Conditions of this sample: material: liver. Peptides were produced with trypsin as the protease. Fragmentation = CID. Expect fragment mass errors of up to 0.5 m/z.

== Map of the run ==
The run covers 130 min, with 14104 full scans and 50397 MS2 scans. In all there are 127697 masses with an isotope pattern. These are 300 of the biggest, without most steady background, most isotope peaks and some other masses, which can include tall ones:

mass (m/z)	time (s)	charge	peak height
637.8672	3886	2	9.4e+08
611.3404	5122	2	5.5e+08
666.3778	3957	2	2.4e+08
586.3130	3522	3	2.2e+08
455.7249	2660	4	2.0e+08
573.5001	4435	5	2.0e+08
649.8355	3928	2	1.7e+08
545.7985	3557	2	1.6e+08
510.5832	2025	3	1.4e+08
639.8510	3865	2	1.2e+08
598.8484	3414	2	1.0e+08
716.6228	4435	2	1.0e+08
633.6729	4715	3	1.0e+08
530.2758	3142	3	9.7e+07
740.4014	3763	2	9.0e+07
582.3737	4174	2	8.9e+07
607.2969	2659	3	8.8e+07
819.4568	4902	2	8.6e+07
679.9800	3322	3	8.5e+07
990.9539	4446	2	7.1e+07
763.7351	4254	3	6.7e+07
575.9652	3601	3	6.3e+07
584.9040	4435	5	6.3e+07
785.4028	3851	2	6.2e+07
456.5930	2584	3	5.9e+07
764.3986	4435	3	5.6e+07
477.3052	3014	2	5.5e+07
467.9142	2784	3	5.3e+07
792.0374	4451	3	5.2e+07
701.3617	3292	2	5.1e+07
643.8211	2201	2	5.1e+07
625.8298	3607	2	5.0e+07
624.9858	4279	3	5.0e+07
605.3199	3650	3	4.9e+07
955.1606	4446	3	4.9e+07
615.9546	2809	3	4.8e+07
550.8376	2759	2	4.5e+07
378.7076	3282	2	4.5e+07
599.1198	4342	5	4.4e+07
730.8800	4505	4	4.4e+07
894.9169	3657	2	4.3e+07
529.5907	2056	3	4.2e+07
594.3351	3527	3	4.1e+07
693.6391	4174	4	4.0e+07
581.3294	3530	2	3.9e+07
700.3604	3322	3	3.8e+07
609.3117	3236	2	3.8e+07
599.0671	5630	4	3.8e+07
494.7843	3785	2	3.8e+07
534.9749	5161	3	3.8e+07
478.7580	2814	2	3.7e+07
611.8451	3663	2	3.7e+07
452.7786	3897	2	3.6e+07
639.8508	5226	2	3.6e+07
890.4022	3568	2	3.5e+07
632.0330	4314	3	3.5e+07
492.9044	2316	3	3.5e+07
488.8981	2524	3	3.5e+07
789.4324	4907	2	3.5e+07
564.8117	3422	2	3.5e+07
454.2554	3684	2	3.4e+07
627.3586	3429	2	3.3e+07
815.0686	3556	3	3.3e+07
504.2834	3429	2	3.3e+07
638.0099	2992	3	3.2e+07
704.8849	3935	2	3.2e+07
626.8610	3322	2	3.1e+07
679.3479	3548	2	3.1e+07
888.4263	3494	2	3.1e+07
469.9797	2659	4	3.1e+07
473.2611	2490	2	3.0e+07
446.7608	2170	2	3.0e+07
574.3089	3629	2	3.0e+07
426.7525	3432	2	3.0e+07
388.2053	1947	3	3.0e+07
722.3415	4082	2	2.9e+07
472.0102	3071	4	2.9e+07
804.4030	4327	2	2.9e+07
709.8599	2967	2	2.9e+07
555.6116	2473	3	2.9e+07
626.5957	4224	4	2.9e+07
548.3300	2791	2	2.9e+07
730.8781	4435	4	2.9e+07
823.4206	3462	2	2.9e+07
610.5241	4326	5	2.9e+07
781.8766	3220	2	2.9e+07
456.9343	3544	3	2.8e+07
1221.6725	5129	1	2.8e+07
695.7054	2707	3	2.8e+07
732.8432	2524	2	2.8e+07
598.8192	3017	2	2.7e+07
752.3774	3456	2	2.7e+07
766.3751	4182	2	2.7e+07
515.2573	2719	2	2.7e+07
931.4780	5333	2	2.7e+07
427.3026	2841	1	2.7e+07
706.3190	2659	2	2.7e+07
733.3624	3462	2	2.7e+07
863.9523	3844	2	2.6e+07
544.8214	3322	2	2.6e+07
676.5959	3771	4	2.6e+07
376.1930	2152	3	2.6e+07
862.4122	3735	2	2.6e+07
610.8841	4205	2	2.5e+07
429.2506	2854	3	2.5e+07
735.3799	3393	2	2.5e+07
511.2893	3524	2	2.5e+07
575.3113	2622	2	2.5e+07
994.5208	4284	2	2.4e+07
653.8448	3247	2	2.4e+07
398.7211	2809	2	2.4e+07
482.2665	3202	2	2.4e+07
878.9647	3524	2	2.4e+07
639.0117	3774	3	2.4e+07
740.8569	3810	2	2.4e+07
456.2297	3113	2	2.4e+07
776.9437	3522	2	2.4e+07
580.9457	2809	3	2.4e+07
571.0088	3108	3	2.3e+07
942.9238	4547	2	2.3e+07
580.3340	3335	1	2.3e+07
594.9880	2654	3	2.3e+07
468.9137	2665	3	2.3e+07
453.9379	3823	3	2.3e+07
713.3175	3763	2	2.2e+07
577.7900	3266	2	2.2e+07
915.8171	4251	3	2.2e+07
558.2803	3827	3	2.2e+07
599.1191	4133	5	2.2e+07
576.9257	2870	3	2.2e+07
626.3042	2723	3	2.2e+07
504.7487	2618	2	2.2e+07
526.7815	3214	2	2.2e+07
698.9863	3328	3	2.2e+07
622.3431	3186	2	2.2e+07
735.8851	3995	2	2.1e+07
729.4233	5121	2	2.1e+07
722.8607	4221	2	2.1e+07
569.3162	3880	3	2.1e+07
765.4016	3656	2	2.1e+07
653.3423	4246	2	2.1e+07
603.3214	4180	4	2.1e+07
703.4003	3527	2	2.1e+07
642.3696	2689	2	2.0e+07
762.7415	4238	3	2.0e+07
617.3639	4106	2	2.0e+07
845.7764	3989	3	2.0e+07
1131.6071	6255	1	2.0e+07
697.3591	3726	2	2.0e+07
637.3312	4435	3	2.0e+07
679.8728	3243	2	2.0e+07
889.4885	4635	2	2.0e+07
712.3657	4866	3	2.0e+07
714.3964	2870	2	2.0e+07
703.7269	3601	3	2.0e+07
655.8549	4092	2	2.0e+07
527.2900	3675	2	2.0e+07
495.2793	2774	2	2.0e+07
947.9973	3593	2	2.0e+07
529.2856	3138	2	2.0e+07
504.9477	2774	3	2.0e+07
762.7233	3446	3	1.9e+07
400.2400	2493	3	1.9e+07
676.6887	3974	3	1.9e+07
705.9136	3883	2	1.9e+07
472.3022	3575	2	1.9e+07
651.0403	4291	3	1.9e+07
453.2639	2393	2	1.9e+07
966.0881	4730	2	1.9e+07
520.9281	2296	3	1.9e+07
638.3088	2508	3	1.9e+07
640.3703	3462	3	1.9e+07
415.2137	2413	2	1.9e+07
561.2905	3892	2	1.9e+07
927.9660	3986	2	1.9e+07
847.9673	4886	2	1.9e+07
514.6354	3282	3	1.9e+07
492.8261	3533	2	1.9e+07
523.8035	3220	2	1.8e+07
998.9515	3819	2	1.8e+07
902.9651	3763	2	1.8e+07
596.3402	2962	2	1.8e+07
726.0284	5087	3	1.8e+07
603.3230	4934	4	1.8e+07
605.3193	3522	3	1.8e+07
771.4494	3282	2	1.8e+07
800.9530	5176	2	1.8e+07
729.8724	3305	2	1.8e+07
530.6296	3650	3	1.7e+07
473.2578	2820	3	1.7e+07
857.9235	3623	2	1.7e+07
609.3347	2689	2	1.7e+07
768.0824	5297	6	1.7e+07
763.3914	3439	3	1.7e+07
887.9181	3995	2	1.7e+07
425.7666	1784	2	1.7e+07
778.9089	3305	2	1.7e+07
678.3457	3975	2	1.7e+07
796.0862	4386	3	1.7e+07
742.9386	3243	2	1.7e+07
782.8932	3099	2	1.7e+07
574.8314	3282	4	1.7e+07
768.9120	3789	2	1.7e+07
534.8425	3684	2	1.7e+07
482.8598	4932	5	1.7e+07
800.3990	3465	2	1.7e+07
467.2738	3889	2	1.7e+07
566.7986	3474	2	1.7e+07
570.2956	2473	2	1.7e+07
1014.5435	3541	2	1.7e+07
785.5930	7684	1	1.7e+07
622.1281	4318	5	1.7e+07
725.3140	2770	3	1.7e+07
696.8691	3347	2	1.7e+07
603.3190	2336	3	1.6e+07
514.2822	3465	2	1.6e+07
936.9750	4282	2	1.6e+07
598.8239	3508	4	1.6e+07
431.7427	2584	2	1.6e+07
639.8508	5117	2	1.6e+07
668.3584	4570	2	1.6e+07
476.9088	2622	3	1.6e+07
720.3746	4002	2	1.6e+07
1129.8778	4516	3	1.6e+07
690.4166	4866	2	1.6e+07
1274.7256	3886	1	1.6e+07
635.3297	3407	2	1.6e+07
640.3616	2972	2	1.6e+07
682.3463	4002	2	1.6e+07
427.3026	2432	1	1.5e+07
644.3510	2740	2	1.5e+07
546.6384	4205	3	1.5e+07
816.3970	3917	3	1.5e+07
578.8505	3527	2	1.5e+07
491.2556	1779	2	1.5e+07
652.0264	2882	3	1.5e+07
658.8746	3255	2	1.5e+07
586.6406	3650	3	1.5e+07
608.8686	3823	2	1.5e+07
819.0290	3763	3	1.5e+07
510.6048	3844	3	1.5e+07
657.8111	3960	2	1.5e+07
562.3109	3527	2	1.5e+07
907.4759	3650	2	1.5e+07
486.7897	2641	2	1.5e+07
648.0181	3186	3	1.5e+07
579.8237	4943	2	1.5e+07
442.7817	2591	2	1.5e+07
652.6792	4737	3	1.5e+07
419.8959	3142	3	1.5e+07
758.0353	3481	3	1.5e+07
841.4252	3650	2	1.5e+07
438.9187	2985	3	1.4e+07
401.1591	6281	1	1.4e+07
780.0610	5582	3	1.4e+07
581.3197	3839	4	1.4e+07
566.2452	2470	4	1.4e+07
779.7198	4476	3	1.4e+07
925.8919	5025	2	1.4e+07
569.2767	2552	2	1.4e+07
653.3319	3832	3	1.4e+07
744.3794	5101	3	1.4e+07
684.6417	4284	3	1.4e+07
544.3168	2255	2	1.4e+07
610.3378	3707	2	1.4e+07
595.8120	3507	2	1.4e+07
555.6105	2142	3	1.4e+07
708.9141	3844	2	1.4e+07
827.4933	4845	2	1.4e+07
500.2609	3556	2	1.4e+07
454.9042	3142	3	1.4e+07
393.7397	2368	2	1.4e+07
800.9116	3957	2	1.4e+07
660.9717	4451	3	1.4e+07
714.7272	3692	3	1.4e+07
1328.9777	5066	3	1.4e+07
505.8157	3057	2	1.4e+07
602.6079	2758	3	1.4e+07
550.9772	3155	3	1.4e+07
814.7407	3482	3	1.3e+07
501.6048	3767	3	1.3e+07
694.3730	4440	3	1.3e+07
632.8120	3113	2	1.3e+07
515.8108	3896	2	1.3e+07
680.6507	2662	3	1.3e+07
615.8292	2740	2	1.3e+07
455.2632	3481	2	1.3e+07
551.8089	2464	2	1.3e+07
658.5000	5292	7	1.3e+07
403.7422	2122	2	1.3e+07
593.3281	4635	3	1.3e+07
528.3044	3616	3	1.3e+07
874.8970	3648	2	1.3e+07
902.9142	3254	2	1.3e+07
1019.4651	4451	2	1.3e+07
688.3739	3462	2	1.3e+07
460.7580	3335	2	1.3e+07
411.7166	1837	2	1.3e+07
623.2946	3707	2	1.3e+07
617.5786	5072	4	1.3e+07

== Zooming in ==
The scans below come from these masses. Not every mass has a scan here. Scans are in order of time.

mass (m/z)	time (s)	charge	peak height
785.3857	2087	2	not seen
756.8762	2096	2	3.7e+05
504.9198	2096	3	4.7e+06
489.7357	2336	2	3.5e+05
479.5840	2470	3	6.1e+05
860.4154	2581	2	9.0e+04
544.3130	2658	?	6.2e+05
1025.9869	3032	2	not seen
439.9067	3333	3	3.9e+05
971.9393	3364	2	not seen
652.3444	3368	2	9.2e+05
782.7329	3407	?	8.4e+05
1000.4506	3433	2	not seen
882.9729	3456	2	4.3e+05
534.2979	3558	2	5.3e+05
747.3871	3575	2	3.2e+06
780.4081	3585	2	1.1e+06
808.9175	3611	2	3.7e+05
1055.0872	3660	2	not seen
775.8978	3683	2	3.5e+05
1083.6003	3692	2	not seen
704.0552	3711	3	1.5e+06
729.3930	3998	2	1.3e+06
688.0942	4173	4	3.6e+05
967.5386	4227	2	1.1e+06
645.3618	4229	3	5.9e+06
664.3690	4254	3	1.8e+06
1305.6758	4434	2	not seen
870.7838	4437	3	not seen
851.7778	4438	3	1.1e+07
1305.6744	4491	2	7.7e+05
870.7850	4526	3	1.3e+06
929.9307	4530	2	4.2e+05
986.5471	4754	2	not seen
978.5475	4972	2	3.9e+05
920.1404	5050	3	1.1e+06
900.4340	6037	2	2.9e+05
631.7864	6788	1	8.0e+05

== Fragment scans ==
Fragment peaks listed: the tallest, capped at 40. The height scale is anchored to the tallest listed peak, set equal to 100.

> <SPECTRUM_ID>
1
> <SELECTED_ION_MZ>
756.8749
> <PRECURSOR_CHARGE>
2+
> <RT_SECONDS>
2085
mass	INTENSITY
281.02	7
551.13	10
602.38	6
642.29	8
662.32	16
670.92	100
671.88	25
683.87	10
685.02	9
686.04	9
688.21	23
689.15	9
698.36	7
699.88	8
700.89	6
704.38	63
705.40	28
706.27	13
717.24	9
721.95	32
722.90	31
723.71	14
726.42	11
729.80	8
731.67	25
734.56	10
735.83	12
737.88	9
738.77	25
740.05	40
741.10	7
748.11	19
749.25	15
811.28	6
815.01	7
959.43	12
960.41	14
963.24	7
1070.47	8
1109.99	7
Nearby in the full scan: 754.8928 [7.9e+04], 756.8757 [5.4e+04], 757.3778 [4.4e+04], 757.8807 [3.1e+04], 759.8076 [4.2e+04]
Fragment annotation:
551.13,y4
688.21,y5
959.43,y8
642.29,y11^2
670.92,y12^2
683.87,b13^2
1070.47,y9-NH3
748.11,prec-H2O^2
689.15,y5 isotope
Call: GDGPVQGTIHFEQK (prob. 0.99)

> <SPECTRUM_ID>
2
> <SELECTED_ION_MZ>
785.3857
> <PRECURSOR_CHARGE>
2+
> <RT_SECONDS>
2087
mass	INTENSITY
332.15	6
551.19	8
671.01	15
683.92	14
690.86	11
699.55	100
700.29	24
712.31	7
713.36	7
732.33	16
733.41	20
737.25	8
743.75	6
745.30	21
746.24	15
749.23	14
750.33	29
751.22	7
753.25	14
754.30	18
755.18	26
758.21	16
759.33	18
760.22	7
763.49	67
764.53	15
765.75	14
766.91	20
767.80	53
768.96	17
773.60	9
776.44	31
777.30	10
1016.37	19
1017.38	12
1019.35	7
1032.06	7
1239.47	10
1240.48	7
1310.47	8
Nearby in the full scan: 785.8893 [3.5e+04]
Fragment annotation:
551.19,y4
745.30,y5
1016.37,y8
671.01,y11^2
699.55,y12^2
712.31,b8
1019.35,b10
776.44,prec-H2O^2
1017.38,y8 isotope
Call: GDGPVQGTIH[Carbamidomethyl]FEQK (prob. 0.40)

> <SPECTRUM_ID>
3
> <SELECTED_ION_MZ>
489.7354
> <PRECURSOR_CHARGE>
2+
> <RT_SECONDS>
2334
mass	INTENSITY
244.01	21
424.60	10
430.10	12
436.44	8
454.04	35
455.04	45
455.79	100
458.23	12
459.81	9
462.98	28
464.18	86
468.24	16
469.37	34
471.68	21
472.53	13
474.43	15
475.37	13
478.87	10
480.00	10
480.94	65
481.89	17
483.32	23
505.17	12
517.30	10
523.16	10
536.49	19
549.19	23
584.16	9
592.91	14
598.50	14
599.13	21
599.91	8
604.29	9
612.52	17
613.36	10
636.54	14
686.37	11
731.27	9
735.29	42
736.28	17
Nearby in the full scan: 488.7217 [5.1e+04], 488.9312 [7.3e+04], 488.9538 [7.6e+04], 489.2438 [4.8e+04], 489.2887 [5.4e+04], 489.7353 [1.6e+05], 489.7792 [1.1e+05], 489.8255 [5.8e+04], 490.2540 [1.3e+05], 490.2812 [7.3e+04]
Fragment annotation:
549.19,y5
735.29,y6
244.01,b2
430.10,b3
517.30,b4
604.29,b5
480.94,prec-H2O^2
736.28,y6 isotope
Call: [Carbamidomethyl]-ADWSSLSR (prob. 0.50); else AD[Carbamidomethyl]WSSLSR (prob. 0.05)
Too few site-determining ions to place the modification firmly.

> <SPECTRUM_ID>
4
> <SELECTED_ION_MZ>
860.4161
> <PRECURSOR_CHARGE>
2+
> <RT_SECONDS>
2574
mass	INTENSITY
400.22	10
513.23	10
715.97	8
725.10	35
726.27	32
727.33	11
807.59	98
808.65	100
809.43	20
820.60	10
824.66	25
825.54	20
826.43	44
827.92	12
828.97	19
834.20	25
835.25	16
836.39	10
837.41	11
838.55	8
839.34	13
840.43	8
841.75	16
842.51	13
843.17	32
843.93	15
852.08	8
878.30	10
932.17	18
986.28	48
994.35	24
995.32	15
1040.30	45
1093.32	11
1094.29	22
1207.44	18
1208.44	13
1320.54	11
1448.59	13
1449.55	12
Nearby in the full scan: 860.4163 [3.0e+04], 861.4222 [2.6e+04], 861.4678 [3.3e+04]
Fragment annotation:
834.20,y7
994.35,y8
1093.32,y9
1207.44,y10
1320.54,y11
1448.59,y12
725.10,y12^2
400.22,b3
513.23,b4
715.97,y12-H2O^2
835.25,y7 isotope
995.32,y8 isotope
1208.44,y10 isotope
1449.55,y12 isotope
Call: [Carbamidomethyl]-TIQLNVC[Carbamidomethyl]NSEEVEK (prob. 0.35)

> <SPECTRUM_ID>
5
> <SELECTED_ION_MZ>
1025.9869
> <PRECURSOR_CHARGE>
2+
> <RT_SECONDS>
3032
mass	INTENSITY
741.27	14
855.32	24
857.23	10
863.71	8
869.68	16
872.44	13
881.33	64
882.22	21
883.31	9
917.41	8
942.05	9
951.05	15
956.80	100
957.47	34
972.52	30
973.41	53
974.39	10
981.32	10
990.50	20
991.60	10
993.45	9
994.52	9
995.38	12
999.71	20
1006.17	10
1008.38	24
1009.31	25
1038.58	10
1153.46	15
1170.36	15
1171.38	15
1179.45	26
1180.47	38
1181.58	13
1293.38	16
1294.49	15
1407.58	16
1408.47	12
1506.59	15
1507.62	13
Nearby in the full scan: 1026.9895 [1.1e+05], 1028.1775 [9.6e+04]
Fragment annotation:
881.33,y8
995.38,y9
1179.45,y11
1293.38,y12
1407.58,y13
1506.59,y14
872.44,b8
1170.36,b11
741.27,b7-NH3
855.32,b8-NH3
1153.46,b11-NH3
882.22,y8 isotope
1294.49,y12 isotope
1408.47,y13 isotope
1507.62,y14 isotope
Call: TAC[Carbamidomethyl]LVVNNPSNPC[Carbamidomethyl]GSVFSK (prob. 0.90)

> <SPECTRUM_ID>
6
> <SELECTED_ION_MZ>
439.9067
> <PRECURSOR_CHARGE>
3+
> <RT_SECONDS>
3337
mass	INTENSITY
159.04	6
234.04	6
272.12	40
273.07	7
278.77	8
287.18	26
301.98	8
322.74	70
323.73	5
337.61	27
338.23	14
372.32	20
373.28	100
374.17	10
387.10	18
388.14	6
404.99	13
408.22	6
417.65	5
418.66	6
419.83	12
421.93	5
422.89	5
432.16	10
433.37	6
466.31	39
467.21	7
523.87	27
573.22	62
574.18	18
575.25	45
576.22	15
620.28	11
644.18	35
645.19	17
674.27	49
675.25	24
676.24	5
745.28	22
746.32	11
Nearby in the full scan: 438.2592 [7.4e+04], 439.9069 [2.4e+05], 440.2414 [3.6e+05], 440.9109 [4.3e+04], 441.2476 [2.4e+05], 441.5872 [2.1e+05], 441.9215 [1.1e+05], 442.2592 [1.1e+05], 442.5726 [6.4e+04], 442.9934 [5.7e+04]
Fragment annotation:
272.12,y2
387.10,y3
573.22,y4
287.18,y4^2
644.18,y5
322.74,y5^2
372.32,y6^2
575.25,b4
674.27,b5
337.61,b5^2
745.28,b6
373.28,b6^2
466.31,b7^2
523.87,b8^2
419.83,y7-H2O^2
159.04,immonium W
388.14,y3 isotope
574.18,y4 isotope
576.22,b4 isotope
645.19,y5 isotope
675.25,b5 isotope
746.32,b6 isotope
Call: [Carbamidomethyl]-RFTLVAWDPR (prob. 0.45)

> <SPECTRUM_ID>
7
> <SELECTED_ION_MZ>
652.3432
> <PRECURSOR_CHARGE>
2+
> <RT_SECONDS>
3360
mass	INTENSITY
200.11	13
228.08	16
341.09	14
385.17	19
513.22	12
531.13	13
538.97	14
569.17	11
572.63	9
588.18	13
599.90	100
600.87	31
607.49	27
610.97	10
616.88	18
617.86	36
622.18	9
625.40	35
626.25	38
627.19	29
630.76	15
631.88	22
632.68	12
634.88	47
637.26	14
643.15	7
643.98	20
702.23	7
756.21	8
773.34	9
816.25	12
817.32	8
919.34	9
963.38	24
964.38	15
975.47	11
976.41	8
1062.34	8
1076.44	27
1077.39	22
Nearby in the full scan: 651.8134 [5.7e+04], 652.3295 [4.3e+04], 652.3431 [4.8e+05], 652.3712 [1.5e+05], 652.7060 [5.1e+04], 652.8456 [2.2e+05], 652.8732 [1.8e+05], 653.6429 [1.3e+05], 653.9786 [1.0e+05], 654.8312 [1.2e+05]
Fragment annotation:
531.13,y4
588.18,y5
702.23,y6
816.25,y7
963.38,y8
1076.44,y9
538.97,y9^2
228.08,b2
341.09,b3
773.34,b7
513.22,y4-H2O
756.21,b7-NH3
200.11,a2
643.15,prec-H2O^2
817.32,y7 isotope
964.38,y8 isotope
1077.39,y9 isotope
Call: [Carbamidomethyl]-GIIFNNGPTWK (prob. 0.65)

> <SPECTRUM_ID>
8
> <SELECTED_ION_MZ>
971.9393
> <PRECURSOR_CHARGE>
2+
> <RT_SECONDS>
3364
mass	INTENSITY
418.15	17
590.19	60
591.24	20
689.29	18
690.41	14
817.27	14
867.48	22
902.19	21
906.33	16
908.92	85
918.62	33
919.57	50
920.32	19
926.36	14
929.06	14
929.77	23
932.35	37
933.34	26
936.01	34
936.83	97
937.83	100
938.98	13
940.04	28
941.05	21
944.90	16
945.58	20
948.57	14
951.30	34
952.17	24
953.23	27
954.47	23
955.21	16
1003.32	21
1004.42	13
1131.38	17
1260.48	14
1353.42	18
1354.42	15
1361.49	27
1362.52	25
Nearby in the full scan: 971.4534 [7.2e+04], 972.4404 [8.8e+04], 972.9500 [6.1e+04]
Fragment annotation:
418.15,y4
590.19,y6
689.29,y7
817.27,y8
932.35,y9
1003.32,y10
1131.38,y11
1260.48,y12
1361.49,y13
906.33,y17^2
1353.42,b12
591.24,y6 isotope
933.34,y9 isotope
1004.42,y10 isotope
1354.42,b12 isotope
1362.52,y13 isotope
Call: MTDSFTEQADQVTADVGK (prob. 0.99)

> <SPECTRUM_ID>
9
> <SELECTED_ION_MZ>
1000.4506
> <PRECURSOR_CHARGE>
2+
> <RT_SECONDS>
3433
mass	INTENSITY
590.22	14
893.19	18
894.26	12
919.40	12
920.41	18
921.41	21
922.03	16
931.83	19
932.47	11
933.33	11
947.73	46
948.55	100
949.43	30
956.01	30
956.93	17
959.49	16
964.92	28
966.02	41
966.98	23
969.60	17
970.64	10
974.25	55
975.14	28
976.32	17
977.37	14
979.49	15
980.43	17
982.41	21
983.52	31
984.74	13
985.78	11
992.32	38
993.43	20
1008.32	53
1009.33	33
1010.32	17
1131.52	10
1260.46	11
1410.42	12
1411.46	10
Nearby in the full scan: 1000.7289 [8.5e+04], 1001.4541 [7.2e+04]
Fragment annotation:
590.22,y6
932.47,y9
1131.52,y11
1260.46,y12
1410.42,b12
979.49,b8-H2O
980.43,b8-NH3
992.32,prec-NH3^2
1411.46,b12 isotope
Call: [Carbamidomethyl]-MTDSFTEQADQVTADVGK (prob. 0.35)

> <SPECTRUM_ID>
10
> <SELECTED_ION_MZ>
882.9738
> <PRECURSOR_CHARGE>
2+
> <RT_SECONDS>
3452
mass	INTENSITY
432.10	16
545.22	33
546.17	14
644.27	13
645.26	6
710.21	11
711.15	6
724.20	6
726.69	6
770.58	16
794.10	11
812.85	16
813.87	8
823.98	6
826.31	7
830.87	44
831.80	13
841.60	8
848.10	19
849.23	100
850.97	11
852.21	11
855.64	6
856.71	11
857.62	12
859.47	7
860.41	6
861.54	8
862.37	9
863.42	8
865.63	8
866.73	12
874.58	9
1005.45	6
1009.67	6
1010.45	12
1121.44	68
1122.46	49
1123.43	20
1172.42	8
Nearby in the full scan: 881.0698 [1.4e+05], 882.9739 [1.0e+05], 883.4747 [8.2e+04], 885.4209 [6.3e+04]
Fragment annotation:
710.21,y6
1121.44,y10
432.10,b3
545.22,b4
644.27,b5
546.17,b4 isotope
645.26,b5 isotope
711.15,y6 isotope
1122.46,y10 isotope
Call: [Carbamidomethyl]-FINLVPSNLPHEATR (prob. 0.40)

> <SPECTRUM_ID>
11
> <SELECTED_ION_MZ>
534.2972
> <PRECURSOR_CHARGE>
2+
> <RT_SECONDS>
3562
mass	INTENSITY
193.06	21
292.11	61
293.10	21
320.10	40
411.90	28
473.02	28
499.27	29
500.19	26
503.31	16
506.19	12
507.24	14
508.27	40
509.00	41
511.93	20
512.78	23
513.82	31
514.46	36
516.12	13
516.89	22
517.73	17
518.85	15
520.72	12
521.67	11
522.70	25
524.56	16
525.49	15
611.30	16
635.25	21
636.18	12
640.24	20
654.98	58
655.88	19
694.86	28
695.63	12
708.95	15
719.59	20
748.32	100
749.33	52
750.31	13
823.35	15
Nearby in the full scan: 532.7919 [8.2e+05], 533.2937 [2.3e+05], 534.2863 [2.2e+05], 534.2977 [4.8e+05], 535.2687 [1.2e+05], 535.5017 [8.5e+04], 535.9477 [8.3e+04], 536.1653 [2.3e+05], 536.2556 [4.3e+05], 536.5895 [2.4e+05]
Fragment annotation:
506.19,y4
635.25,y5
748.32,y6
320.10,b2
193.06,a1
292.11,a2
749.33,y6 isotope
Call: [Carbamidomethyl]-YVIEFIAR (prob. 0.40)

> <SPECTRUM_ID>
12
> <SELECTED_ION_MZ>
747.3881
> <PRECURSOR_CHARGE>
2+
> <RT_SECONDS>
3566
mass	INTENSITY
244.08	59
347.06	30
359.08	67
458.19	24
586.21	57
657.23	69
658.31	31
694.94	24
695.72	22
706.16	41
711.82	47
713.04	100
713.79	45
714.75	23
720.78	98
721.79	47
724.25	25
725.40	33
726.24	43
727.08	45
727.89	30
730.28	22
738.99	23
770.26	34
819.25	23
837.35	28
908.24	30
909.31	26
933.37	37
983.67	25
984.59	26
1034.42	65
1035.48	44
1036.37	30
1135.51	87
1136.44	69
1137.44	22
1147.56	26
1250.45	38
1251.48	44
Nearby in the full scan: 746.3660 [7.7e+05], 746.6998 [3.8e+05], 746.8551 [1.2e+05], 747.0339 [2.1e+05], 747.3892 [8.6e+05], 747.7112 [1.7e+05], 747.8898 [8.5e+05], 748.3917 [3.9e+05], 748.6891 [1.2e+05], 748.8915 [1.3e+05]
Fragment annotation:
244.08,y2
359.08,y3
458.19,y4
586.21,y5
657.23,y6
770.26,y7
933.37,y8
1034.42,y9
1147.56,y10
347.06,b3
724.25,b6
837.35,b7
908.24,b8
1135.51,b10
1250.45,b11
694.94,y12-H2O^2
819.25,b7-H2O
658.31,y6 isotope
1035.48,y9 isotope
1136.44,b10 isotope
Call: SC[Carbamidomethyl]VITYLAQVDPK (prob. 0.99)

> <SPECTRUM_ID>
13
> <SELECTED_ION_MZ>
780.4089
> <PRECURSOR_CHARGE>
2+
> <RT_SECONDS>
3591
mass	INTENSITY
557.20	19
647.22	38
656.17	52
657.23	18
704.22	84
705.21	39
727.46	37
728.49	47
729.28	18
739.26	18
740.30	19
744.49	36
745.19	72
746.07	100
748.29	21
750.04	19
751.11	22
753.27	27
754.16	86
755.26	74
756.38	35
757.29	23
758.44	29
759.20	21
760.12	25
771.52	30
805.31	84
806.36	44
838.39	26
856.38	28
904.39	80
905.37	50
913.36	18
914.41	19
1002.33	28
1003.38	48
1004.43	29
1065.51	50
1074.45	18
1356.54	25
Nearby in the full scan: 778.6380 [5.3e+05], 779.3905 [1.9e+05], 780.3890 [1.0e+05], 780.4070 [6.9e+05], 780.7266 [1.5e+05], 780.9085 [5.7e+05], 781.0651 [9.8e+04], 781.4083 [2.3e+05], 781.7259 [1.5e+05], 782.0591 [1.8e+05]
Fragment annotation:
647.22,y7
704.22,y8
805.31,y9
904.39,y10
1003.38,y11
1074.45,y12
557.20,b5
656.17,b6
856.38,b8
913.36,b9
1356.54,b14
838.39,b8-H2O
771.52,prec-H2O^2
657.23,b6 isotope
705.21,y8 isotope
806.36,y9 isotope
905.37,y10 isotope
1004.43,y11 isotope
Call: LGEWAVVTGGTDGIGK (prob. 0.90)

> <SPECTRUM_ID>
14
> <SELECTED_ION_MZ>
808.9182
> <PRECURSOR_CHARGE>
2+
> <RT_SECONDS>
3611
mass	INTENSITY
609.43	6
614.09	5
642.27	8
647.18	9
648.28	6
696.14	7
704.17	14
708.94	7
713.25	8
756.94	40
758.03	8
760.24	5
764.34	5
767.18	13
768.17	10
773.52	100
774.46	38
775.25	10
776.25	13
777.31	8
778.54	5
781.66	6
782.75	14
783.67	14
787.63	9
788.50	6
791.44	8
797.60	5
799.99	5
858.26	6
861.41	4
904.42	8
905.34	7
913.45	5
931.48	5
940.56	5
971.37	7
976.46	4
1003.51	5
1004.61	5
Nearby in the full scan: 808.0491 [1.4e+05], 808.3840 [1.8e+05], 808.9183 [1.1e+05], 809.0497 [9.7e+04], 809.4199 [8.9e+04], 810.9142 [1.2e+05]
Fragment annotation:
647.18,y7
704.17,y8
904.42,y10
1003.51,y11
614.09,b5
713.25,b6
913.45,b8
Call: [Carbamidomethyl]-LGEWAVVTGGTDGIGK (prob. 0.35)

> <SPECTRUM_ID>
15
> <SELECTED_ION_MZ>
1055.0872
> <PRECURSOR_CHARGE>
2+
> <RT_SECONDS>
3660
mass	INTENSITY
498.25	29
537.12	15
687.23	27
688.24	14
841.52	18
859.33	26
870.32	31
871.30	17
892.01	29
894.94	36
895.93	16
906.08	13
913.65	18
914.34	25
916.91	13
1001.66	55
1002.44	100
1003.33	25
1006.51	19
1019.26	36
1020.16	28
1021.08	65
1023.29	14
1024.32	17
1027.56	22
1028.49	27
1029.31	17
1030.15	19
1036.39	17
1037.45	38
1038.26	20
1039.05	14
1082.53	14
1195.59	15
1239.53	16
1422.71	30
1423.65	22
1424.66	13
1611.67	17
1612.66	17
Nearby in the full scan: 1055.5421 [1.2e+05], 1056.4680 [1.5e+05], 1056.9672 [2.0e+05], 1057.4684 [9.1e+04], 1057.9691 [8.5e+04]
Fragment annotation:
687.23,y6
914.34,y8
1027.56,y9
1239.53,y11
1611.67,y15
498.25,b4
870.32,b8
1082.53,b10
1195.59,b11
1422.71,b13
537.12,b5-H2O
688.24,y6 isotope
871.30,b8 isotope
1423.65,b13 isotope
1612.66,y15 isotope
Call: LIRDGSIDLVINLPNNNTK (prob. 0.90)

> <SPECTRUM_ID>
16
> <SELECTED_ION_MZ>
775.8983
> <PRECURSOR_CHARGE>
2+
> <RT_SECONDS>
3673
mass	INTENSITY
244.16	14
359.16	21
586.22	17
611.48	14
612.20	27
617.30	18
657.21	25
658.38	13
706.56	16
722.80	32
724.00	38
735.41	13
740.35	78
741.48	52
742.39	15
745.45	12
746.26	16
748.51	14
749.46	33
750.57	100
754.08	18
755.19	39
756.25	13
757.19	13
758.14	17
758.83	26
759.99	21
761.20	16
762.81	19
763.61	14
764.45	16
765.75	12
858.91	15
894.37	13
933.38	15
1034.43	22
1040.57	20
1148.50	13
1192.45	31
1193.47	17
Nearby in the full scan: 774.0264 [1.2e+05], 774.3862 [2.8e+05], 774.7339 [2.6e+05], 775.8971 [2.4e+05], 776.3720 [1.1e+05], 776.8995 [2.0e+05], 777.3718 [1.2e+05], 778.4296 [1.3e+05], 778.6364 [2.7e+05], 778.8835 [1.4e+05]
Fragment annotation:
244.16,y2
359.16,y3
586.22,y5
657.21,y6
933.38,y8
1034.43,y9
894.37,b7
1192.45,b10
658.38,y6 isotope
1193.47,b10 isotope
Call: [Carbamidomethyl]-SC[Carbamidomethyl]VITYLAQVDPK (prob. 0.30)

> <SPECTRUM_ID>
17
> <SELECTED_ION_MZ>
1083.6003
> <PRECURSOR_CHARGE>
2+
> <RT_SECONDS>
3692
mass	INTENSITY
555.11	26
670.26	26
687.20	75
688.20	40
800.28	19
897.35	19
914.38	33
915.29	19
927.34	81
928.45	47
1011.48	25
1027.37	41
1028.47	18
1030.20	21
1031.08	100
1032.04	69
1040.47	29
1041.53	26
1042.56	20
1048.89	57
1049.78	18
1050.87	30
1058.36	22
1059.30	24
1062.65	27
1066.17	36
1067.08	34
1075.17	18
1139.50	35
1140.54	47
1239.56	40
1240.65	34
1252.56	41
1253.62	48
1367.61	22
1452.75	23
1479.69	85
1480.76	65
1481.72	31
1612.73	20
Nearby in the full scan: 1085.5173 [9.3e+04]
Fragment annotation:
687.20,y6
800.28,y7
914.38,y8
1027.37,y9
1239.56,y11
555.11,b4
927.34,b8
1040.47,b9
1139.50,b10
1252.56,b11
1479.69,b13
670.26,y6-NH3
897.35,y8-NH3
688.20,y6 isotope
915.29,y8 isotope
928.45,b8 isotope
1028.47,y9 isotope
1240.65,y11 isotope
1480.76,b13 isotope
Call: [Carbamidomethyl]-LIRDGSIDLVINLPNNNTK (prob. 0.25)

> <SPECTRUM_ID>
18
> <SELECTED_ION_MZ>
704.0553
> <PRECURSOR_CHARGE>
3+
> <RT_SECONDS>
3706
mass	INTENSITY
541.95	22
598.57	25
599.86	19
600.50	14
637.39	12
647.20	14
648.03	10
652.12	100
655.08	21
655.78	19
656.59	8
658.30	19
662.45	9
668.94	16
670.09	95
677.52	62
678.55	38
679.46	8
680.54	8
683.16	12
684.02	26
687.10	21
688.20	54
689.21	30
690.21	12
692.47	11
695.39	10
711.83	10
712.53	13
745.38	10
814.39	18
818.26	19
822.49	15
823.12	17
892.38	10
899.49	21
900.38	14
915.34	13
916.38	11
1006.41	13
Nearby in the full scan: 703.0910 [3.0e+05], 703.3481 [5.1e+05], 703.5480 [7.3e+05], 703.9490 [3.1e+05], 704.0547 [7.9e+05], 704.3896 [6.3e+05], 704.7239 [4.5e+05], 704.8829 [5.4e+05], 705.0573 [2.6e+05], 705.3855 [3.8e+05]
Fragment annotation: -
Call: unknown

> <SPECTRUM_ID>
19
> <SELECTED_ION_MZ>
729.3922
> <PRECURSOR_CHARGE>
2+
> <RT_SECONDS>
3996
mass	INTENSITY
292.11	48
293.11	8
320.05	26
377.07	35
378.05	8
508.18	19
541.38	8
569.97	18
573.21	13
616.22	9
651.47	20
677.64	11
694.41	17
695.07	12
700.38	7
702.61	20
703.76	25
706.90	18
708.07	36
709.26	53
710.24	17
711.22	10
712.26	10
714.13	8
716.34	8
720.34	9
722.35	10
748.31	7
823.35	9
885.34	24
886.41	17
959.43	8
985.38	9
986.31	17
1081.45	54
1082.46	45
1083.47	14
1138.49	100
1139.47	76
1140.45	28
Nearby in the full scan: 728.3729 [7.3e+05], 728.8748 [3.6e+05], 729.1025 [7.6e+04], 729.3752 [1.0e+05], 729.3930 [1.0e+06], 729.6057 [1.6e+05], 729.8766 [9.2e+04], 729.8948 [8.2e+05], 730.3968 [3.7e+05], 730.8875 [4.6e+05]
Fragment annotation:
508.18,y4
722.35,y6
885.34,y7
1081.45,y9
541.38,y9^2
1138.49,y10
569.97,y10^2
651.47,y11^2
320.05,b2
377.07,b3
573.21,b5
292.11,a2
720.34,prec-H2O^2
378.05,b3 isotope
886.41,y7 isotope
1082.46,y9 isotope
1139.47,y10 isotope
Call: [Carbamidomethyl]-VYGPVYTLYLGR (prob. 0.85)

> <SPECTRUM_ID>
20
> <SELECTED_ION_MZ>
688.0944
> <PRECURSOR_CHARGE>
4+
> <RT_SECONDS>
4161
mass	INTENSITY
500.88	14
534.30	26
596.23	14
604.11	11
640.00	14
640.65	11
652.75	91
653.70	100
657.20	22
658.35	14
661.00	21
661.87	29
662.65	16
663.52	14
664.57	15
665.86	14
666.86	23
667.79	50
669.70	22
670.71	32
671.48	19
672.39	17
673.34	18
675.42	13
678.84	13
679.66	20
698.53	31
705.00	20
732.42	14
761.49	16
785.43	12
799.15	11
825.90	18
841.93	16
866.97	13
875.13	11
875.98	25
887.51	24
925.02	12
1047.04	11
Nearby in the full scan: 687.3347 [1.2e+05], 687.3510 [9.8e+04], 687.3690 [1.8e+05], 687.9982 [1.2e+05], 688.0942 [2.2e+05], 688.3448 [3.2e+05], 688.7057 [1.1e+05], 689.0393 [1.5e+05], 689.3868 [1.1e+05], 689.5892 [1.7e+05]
Fragment annotation:
640.65,y12^2
705.00,y13^2
761.49,y14^2
825.90,y15^2
925.02,y17^2
1047.04,y19^2
698.53,y19^3
657.20,b5
500.88,b8^2
785.43,b13^2
841.93,b14^2
Call: [Carbamidomethyl]-RDVQTPFVVELEVLDGHEPDGGQR (prob. 0.45); else RD[Carbamidomethyl]VQTPFVVELEVLDGHEPDGGQR (prob. 0.10)
Too few site-determining ions to place the modification firmly.

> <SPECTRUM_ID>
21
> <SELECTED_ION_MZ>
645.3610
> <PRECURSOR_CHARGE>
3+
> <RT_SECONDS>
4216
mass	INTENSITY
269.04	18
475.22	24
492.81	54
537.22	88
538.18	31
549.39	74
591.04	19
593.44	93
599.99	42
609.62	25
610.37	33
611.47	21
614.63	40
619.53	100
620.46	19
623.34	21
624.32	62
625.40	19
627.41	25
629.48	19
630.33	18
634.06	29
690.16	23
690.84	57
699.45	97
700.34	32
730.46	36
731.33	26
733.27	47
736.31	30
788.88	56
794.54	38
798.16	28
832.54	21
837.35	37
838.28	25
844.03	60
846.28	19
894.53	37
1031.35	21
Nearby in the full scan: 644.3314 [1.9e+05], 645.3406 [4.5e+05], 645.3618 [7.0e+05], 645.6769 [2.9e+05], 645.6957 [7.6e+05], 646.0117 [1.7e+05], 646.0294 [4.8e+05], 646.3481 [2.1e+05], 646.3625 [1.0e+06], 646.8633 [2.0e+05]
Fragment annotation:
475.22,y4
736.31,y6
837.35,y7
624.32,y11^2
492.81,b10^2
549.39,b11^2
599.99,b12^2
730.46,b14^2
794.54,b15^2
844.03,b16^2
894.53,b17^2
591.04,b12-H2O^2
838.28,y7 isotope
Call: RTAVDSGIALLTNFQVTK (prob. 0.99)

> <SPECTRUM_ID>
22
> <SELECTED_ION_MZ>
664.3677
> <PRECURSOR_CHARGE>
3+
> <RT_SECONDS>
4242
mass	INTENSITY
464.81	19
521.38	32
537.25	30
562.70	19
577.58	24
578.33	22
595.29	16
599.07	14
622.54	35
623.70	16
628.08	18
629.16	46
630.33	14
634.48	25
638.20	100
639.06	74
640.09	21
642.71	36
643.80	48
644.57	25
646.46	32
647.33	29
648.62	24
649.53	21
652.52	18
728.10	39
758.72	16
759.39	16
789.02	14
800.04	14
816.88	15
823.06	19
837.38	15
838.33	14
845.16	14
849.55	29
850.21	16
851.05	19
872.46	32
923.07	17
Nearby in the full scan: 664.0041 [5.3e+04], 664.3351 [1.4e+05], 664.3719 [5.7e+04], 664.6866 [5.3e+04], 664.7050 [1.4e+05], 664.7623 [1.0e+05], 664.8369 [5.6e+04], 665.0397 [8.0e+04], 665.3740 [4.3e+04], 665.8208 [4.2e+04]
Fragment annotation: -
Call: no confident match

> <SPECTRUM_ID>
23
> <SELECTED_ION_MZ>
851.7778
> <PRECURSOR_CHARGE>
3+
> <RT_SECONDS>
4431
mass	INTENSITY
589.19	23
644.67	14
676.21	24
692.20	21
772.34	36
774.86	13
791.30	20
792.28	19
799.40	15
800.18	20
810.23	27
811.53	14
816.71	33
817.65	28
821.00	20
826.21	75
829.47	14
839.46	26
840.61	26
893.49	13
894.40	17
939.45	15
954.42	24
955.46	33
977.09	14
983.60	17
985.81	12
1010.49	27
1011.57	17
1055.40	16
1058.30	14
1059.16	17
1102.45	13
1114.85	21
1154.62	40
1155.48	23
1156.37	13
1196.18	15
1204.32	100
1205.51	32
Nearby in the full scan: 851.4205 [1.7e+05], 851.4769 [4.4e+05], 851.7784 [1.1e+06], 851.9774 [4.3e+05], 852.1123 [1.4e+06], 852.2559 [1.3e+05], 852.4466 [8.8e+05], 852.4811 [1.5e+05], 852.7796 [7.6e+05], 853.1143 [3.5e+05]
Fragment annotation:
589.19,y6
676.21,y7
839.46,y8
954.42,y9
772.34,y15^2
985.81,y20^2
1058.30,y22^2
1114.85,y23^2
810.23,b9
1010.49,b11
800.18,b17^2
939.45,b19^2
1154.62,b24^2
1204.32,b25^2
Call: VLILGSGGLSIGQAGEFDYSGSQAVK (prob. 0.90)

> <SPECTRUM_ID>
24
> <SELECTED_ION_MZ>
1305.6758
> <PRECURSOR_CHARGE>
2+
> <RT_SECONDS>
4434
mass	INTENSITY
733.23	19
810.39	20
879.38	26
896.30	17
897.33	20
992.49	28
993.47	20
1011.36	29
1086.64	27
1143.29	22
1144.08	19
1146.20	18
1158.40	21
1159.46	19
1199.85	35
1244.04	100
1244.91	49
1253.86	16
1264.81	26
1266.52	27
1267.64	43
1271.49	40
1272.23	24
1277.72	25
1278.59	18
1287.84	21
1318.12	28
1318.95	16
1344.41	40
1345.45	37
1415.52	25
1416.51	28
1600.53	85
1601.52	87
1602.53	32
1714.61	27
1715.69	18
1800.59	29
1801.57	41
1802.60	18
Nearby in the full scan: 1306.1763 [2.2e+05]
Fragment annotation: -
Call: none found

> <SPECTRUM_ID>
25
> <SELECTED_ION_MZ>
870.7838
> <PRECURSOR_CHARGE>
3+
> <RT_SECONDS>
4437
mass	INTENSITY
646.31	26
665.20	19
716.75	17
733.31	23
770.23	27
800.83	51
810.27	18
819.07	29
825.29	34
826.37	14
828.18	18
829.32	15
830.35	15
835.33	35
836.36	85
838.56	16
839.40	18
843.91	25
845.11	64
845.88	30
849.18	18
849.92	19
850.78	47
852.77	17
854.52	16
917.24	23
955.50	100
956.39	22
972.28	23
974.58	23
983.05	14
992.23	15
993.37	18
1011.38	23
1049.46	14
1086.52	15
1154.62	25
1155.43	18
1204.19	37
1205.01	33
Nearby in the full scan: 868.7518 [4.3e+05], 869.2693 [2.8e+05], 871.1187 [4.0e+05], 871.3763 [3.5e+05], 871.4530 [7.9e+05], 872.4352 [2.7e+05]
Fragment annotation: -
Call: no peptide assigned

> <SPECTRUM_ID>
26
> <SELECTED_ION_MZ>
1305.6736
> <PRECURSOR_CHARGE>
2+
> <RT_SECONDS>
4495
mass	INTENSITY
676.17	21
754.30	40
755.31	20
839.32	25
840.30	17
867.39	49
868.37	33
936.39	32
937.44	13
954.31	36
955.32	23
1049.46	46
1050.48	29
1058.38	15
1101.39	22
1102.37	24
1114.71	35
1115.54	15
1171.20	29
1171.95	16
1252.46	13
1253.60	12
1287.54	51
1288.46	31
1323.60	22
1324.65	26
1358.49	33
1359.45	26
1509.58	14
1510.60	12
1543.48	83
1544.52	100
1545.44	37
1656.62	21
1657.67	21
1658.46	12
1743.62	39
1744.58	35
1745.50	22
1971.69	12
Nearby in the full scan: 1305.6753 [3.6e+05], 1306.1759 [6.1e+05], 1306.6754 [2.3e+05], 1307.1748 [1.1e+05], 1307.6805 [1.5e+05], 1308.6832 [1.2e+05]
Relative to scan 23, the neutral mass is about 57.02 Da heavier. The peaks in common include that scan's y7, y8, y9, y22^2 and y23^2. Shifted by that mass: that scan's b9 to 867.39.
Fragment annotation:
676.17,y7
839.32,y8
954.31,y9
1101.39,y10
1287.54,y12
1358.49,y13
1543.48,y15
1656.62,y16
1743.62,y17
1058.38,y22^2
1114.71,y23^2
1171.20,y24^2
754.30,b8
867.39,b9
1252.46,b13
1323.60,b14
1509.58,b16
936.39,b10-H2O
1049.46,b11-H2O
755.31,b8 isotope
840.30,y8 isotope
868.37,b9 isotope
937.44,b10-H2O isotope
955.32,y9 isotope
1050.48,b11-H2O isotope
1253.60,b13 isotope
1288.46,y12 isotope
1359.45,y13 isotope
1510.60,b16 isotope
1544.52,y15 isotope
1657.67,y16 isotope
1744.58,y17 isotope
Call: [Carbamidomethyl]-VLILGSGGLSIGQAGEFDYSGSQAVK (prob. 0.70)

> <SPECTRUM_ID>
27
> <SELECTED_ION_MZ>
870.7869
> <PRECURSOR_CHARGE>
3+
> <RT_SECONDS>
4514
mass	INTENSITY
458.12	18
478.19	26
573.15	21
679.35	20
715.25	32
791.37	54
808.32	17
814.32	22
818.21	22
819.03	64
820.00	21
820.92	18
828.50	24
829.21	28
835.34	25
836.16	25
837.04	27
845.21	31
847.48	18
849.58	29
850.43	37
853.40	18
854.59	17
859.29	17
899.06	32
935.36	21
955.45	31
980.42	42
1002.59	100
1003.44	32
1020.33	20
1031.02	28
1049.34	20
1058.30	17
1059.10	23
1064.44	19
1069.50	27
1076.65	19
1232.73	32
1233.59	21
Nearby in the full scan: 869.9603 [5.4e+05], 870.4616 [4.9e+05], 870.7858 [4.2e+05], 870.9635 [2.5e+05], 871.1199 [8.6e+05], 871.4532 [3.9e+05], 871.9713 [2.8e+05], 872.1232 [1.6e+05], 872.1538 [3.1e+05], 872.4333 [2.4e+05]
Fragment annotation: -
Call: no reliable match

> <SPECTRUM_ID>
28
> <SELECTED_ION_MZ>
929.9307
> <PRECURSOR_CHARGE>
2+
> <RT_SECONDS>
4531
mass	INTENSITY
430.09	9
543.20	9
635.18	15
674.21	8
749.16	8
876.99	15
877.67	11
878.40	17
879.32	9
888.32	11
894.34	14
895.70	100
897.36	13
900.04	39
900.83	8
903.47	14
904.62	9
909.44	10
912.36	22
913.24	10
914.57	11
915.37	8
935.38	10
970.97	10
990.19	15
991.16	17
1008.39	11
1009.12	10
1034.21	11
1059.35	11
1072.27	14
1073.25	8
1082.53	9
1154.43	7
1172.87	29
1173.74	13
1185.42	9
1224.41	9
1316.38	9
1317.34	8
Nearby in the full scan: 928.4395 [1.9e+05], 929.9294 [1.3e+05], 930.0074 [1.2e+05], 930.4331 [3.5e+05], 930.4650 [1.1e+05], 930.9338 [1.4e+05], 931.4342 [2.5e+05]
Fragment annotation:
635.18,y5
749.16,y6
912.36,y7
1072.27,y8
1185.42,y9
1316.38,y10
430.09,b3
543.20,b4
674.21,b5
1224.41,b9
894.34,y7-H2O
913.24,y7 isotope
1073.25,y8 isotope
1317.34,y10 isotope
Call: [Carbamidomethyl]-MQLIMLC[Carbamidomethyl]YNPDFEK (prob. 0.70)

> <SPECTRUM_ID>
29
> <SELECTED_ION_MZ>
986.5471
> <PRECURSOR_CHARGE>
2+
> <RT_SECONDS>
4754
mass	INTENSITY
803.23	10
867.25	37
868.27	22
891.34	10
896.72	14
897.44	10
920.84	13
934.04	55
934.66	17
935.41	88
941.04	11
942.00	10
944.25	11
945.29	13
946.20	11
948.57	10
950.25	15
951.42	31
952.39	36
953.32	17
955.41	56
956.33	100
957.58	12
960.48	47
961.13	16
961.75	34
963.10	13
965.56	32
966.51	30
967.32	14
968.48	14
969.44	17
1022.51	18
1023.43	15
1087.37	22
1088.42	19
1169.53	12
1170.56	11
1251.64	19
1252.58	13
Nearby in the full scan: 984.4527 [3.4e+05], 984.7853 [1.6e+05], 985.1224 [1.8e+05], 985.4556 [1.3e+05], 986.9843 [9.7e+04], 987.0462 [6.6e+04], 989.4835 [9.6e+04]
Fragment annotation: -
Call: unassigned

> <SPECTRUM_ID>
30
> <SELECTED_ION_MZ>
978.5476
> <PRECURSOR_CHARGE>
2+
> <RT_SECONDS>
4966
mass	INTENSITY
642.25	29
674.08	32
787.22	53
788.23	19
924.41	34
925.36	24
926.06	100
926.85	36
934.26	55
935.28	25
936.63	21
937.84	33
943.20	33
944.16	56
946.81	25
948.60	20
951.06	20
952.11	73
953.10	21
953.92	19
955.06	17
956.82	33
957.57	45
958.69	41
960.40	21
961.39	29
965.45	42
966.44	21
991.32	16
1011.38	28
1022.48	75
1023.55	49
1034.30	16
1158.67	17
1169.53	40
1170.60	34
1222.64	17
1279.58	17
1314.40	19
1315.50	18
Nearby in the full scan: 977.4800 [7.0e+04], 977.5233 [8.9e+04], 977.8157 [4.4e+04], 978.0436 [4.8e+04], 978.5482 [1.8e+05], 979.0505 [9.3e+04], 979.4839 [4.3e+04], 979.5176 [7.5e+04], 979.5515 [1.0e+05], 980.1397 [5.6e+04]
Fragment annotation:
642.25,y6
965.45,y9
1022.48,y10
1169.53,y11
674.08,b5
787.22,b6
934.26,b7
991.32,b8
1314.40,b11
788.23,b6 isotope
935.28,b7 isotope
966.44,y9 isotope
1023.55,y10 isotope
1170.60,y11 isotope
1315.50,b11 isotope
Call: [Carbamidomethyl]-VMQEEIFGPILPIVSVK (prob. 0.35)

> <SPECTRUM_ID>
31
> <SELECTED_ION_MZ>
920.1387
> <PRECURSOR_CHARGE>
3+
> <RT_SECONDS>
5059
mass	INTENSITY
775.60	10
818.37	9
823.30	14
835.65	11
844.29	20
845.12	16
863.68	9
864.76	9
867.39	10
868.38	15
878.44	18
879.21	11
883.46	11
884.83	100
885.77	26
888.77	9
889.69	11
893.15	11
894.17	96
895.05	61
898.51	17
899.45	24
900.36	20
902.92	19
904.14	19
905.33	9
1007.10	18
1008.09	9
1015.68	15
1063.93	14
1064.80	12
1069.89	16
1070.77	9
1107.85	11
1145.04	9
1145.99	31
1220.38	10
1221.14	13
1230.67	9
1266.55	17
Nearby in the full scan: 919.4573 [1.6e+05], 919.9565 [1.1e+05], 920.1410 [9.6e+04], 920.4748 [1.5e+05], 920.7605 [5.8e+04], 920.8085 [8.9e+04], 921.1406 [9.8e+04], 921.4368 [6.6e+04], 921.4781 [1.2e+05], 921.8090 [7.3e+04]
Fragment annotation: -
Call: no reliable match

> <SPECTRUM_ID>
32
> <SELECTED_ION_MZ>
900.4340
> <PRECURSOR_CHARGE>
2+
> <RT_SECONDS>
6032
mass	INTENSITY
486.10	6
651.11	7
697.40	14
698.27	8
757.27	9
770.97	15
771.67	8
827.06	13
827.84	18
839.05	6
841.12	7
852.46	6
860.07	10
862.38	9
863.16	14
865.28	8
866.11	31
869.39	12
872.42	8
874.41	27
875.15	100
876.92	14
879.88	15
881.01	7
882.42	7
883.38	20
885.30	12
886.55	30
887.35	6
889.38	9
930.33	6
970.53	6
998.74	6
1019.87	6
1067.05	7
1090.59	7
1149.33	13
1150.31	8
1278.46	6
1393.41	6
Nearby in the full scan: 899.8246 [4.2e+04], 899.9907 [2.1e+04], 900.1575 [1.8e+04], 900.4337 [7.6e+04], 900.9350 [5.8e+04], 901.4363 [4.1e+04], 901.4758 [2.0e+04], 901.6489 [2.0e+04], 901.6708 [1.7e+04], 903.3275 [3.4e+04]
Fragment annotation:
651.11,y5
863.16,y7
1149.33,b9
1278.46,b10
697.40,b11^2
770.97,b12^2
1150.31,b9 isotope
Call: [Carbamidomethyl]-FADEFNRLVEDFLQ (prob. 0.35)

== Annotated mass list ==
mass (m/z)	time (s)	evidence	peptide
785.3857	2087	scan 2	GDGPVQGTIH[Carbamidomethyl]FEQK (only a guess)
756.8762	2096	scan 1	GDGPVQGTIHFEQK
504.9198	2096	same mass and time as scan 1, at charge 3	GDGPVQGTIHFEQK
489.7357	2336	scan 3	[Carbamidomethyl]-ADWSSLSR (only a guess)
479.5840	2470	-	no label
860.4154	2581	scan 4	[Carbamidomethyl]-TIQLNVC[Carbamidomethyl]NSEEVEK (only a guess)
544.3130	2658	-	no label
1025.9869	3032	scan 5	TAC[Carbamidomethyl]LVVNNPSNPC[Carbamidomethyl]GSVFSK
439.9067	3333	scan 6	[Carbamidomethyl]-RFTLVAWDPR (only a guess)
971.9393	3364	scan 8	MTDSFTEQADQVTADVGK
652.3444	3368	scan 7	[Carbamidomethyl]-GIIFNNGPTWK (uncertain)
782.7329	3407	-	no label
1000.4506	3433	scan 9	[Carbamidomethyl]-MTDSFTEQADQVTADVGK (only a guess)
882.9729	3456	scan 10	[Carbamidomethyl]-FINLVPSNLPHEATR (only a guess)
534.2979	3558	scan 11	[Carbamidomethyl]-YVIEFIAR (only a guess)
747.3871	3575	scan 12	SC[Carbamidomethyl]VITYLAQVDPK
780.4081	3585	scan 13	LGEWAVVTGGTDGIGK
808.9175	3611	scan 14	[Carbamidomethyl]-LGEWAVVTGGTDGIGK (only a guess)
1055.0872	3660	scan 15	LIRDGSIDLVINLPNNNTK
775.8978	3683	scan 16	[Carbamidomethyl]-SC[Carbamidomethyl]VITYLAQVDPK (only a guess)
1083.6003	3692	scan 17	[Carbamidomethyl]-LIRDGSIDLVINLPNNNTK (only a guess)
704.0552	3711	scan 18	no label
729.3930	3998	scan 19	[Carbamidomethyl]-VYGPVYTLYLGR
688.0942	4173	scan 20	[Carbamidomethyl]-RDVQTPFVVELEVLDGHEPDGGQR (only a guess)
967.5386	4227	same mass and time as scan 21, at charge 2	RTAVDSGIALLTNFQVTK
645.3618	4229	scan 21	RTAVDSGIALLTNFQVTK
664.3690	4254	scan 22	no label
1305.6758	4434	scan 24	no label
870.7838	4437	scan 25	no label
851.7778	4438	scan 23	VLILGSGGLSIGQAGEFDYSGSQAVK
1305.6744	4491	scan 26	[Carbamidomethyl]-VLILGSGGLSIGQAGEFDYSGSQAVK (uncertain)
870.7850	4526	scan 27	no label
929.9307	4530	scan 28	[Carbamidomethyl]-MQLIMLC[Carbamidomethyl]YNPDFEK (uncertain)
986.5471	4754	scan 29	no label
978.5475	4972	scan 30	[Carbamidomethyl]-VMQEEIFGPILPIVSVK (only a guess)
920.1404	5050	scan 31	no label
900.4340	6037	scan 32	[Carbamidomethyl]-FADEFNRLVEDFLQ (only a guess)
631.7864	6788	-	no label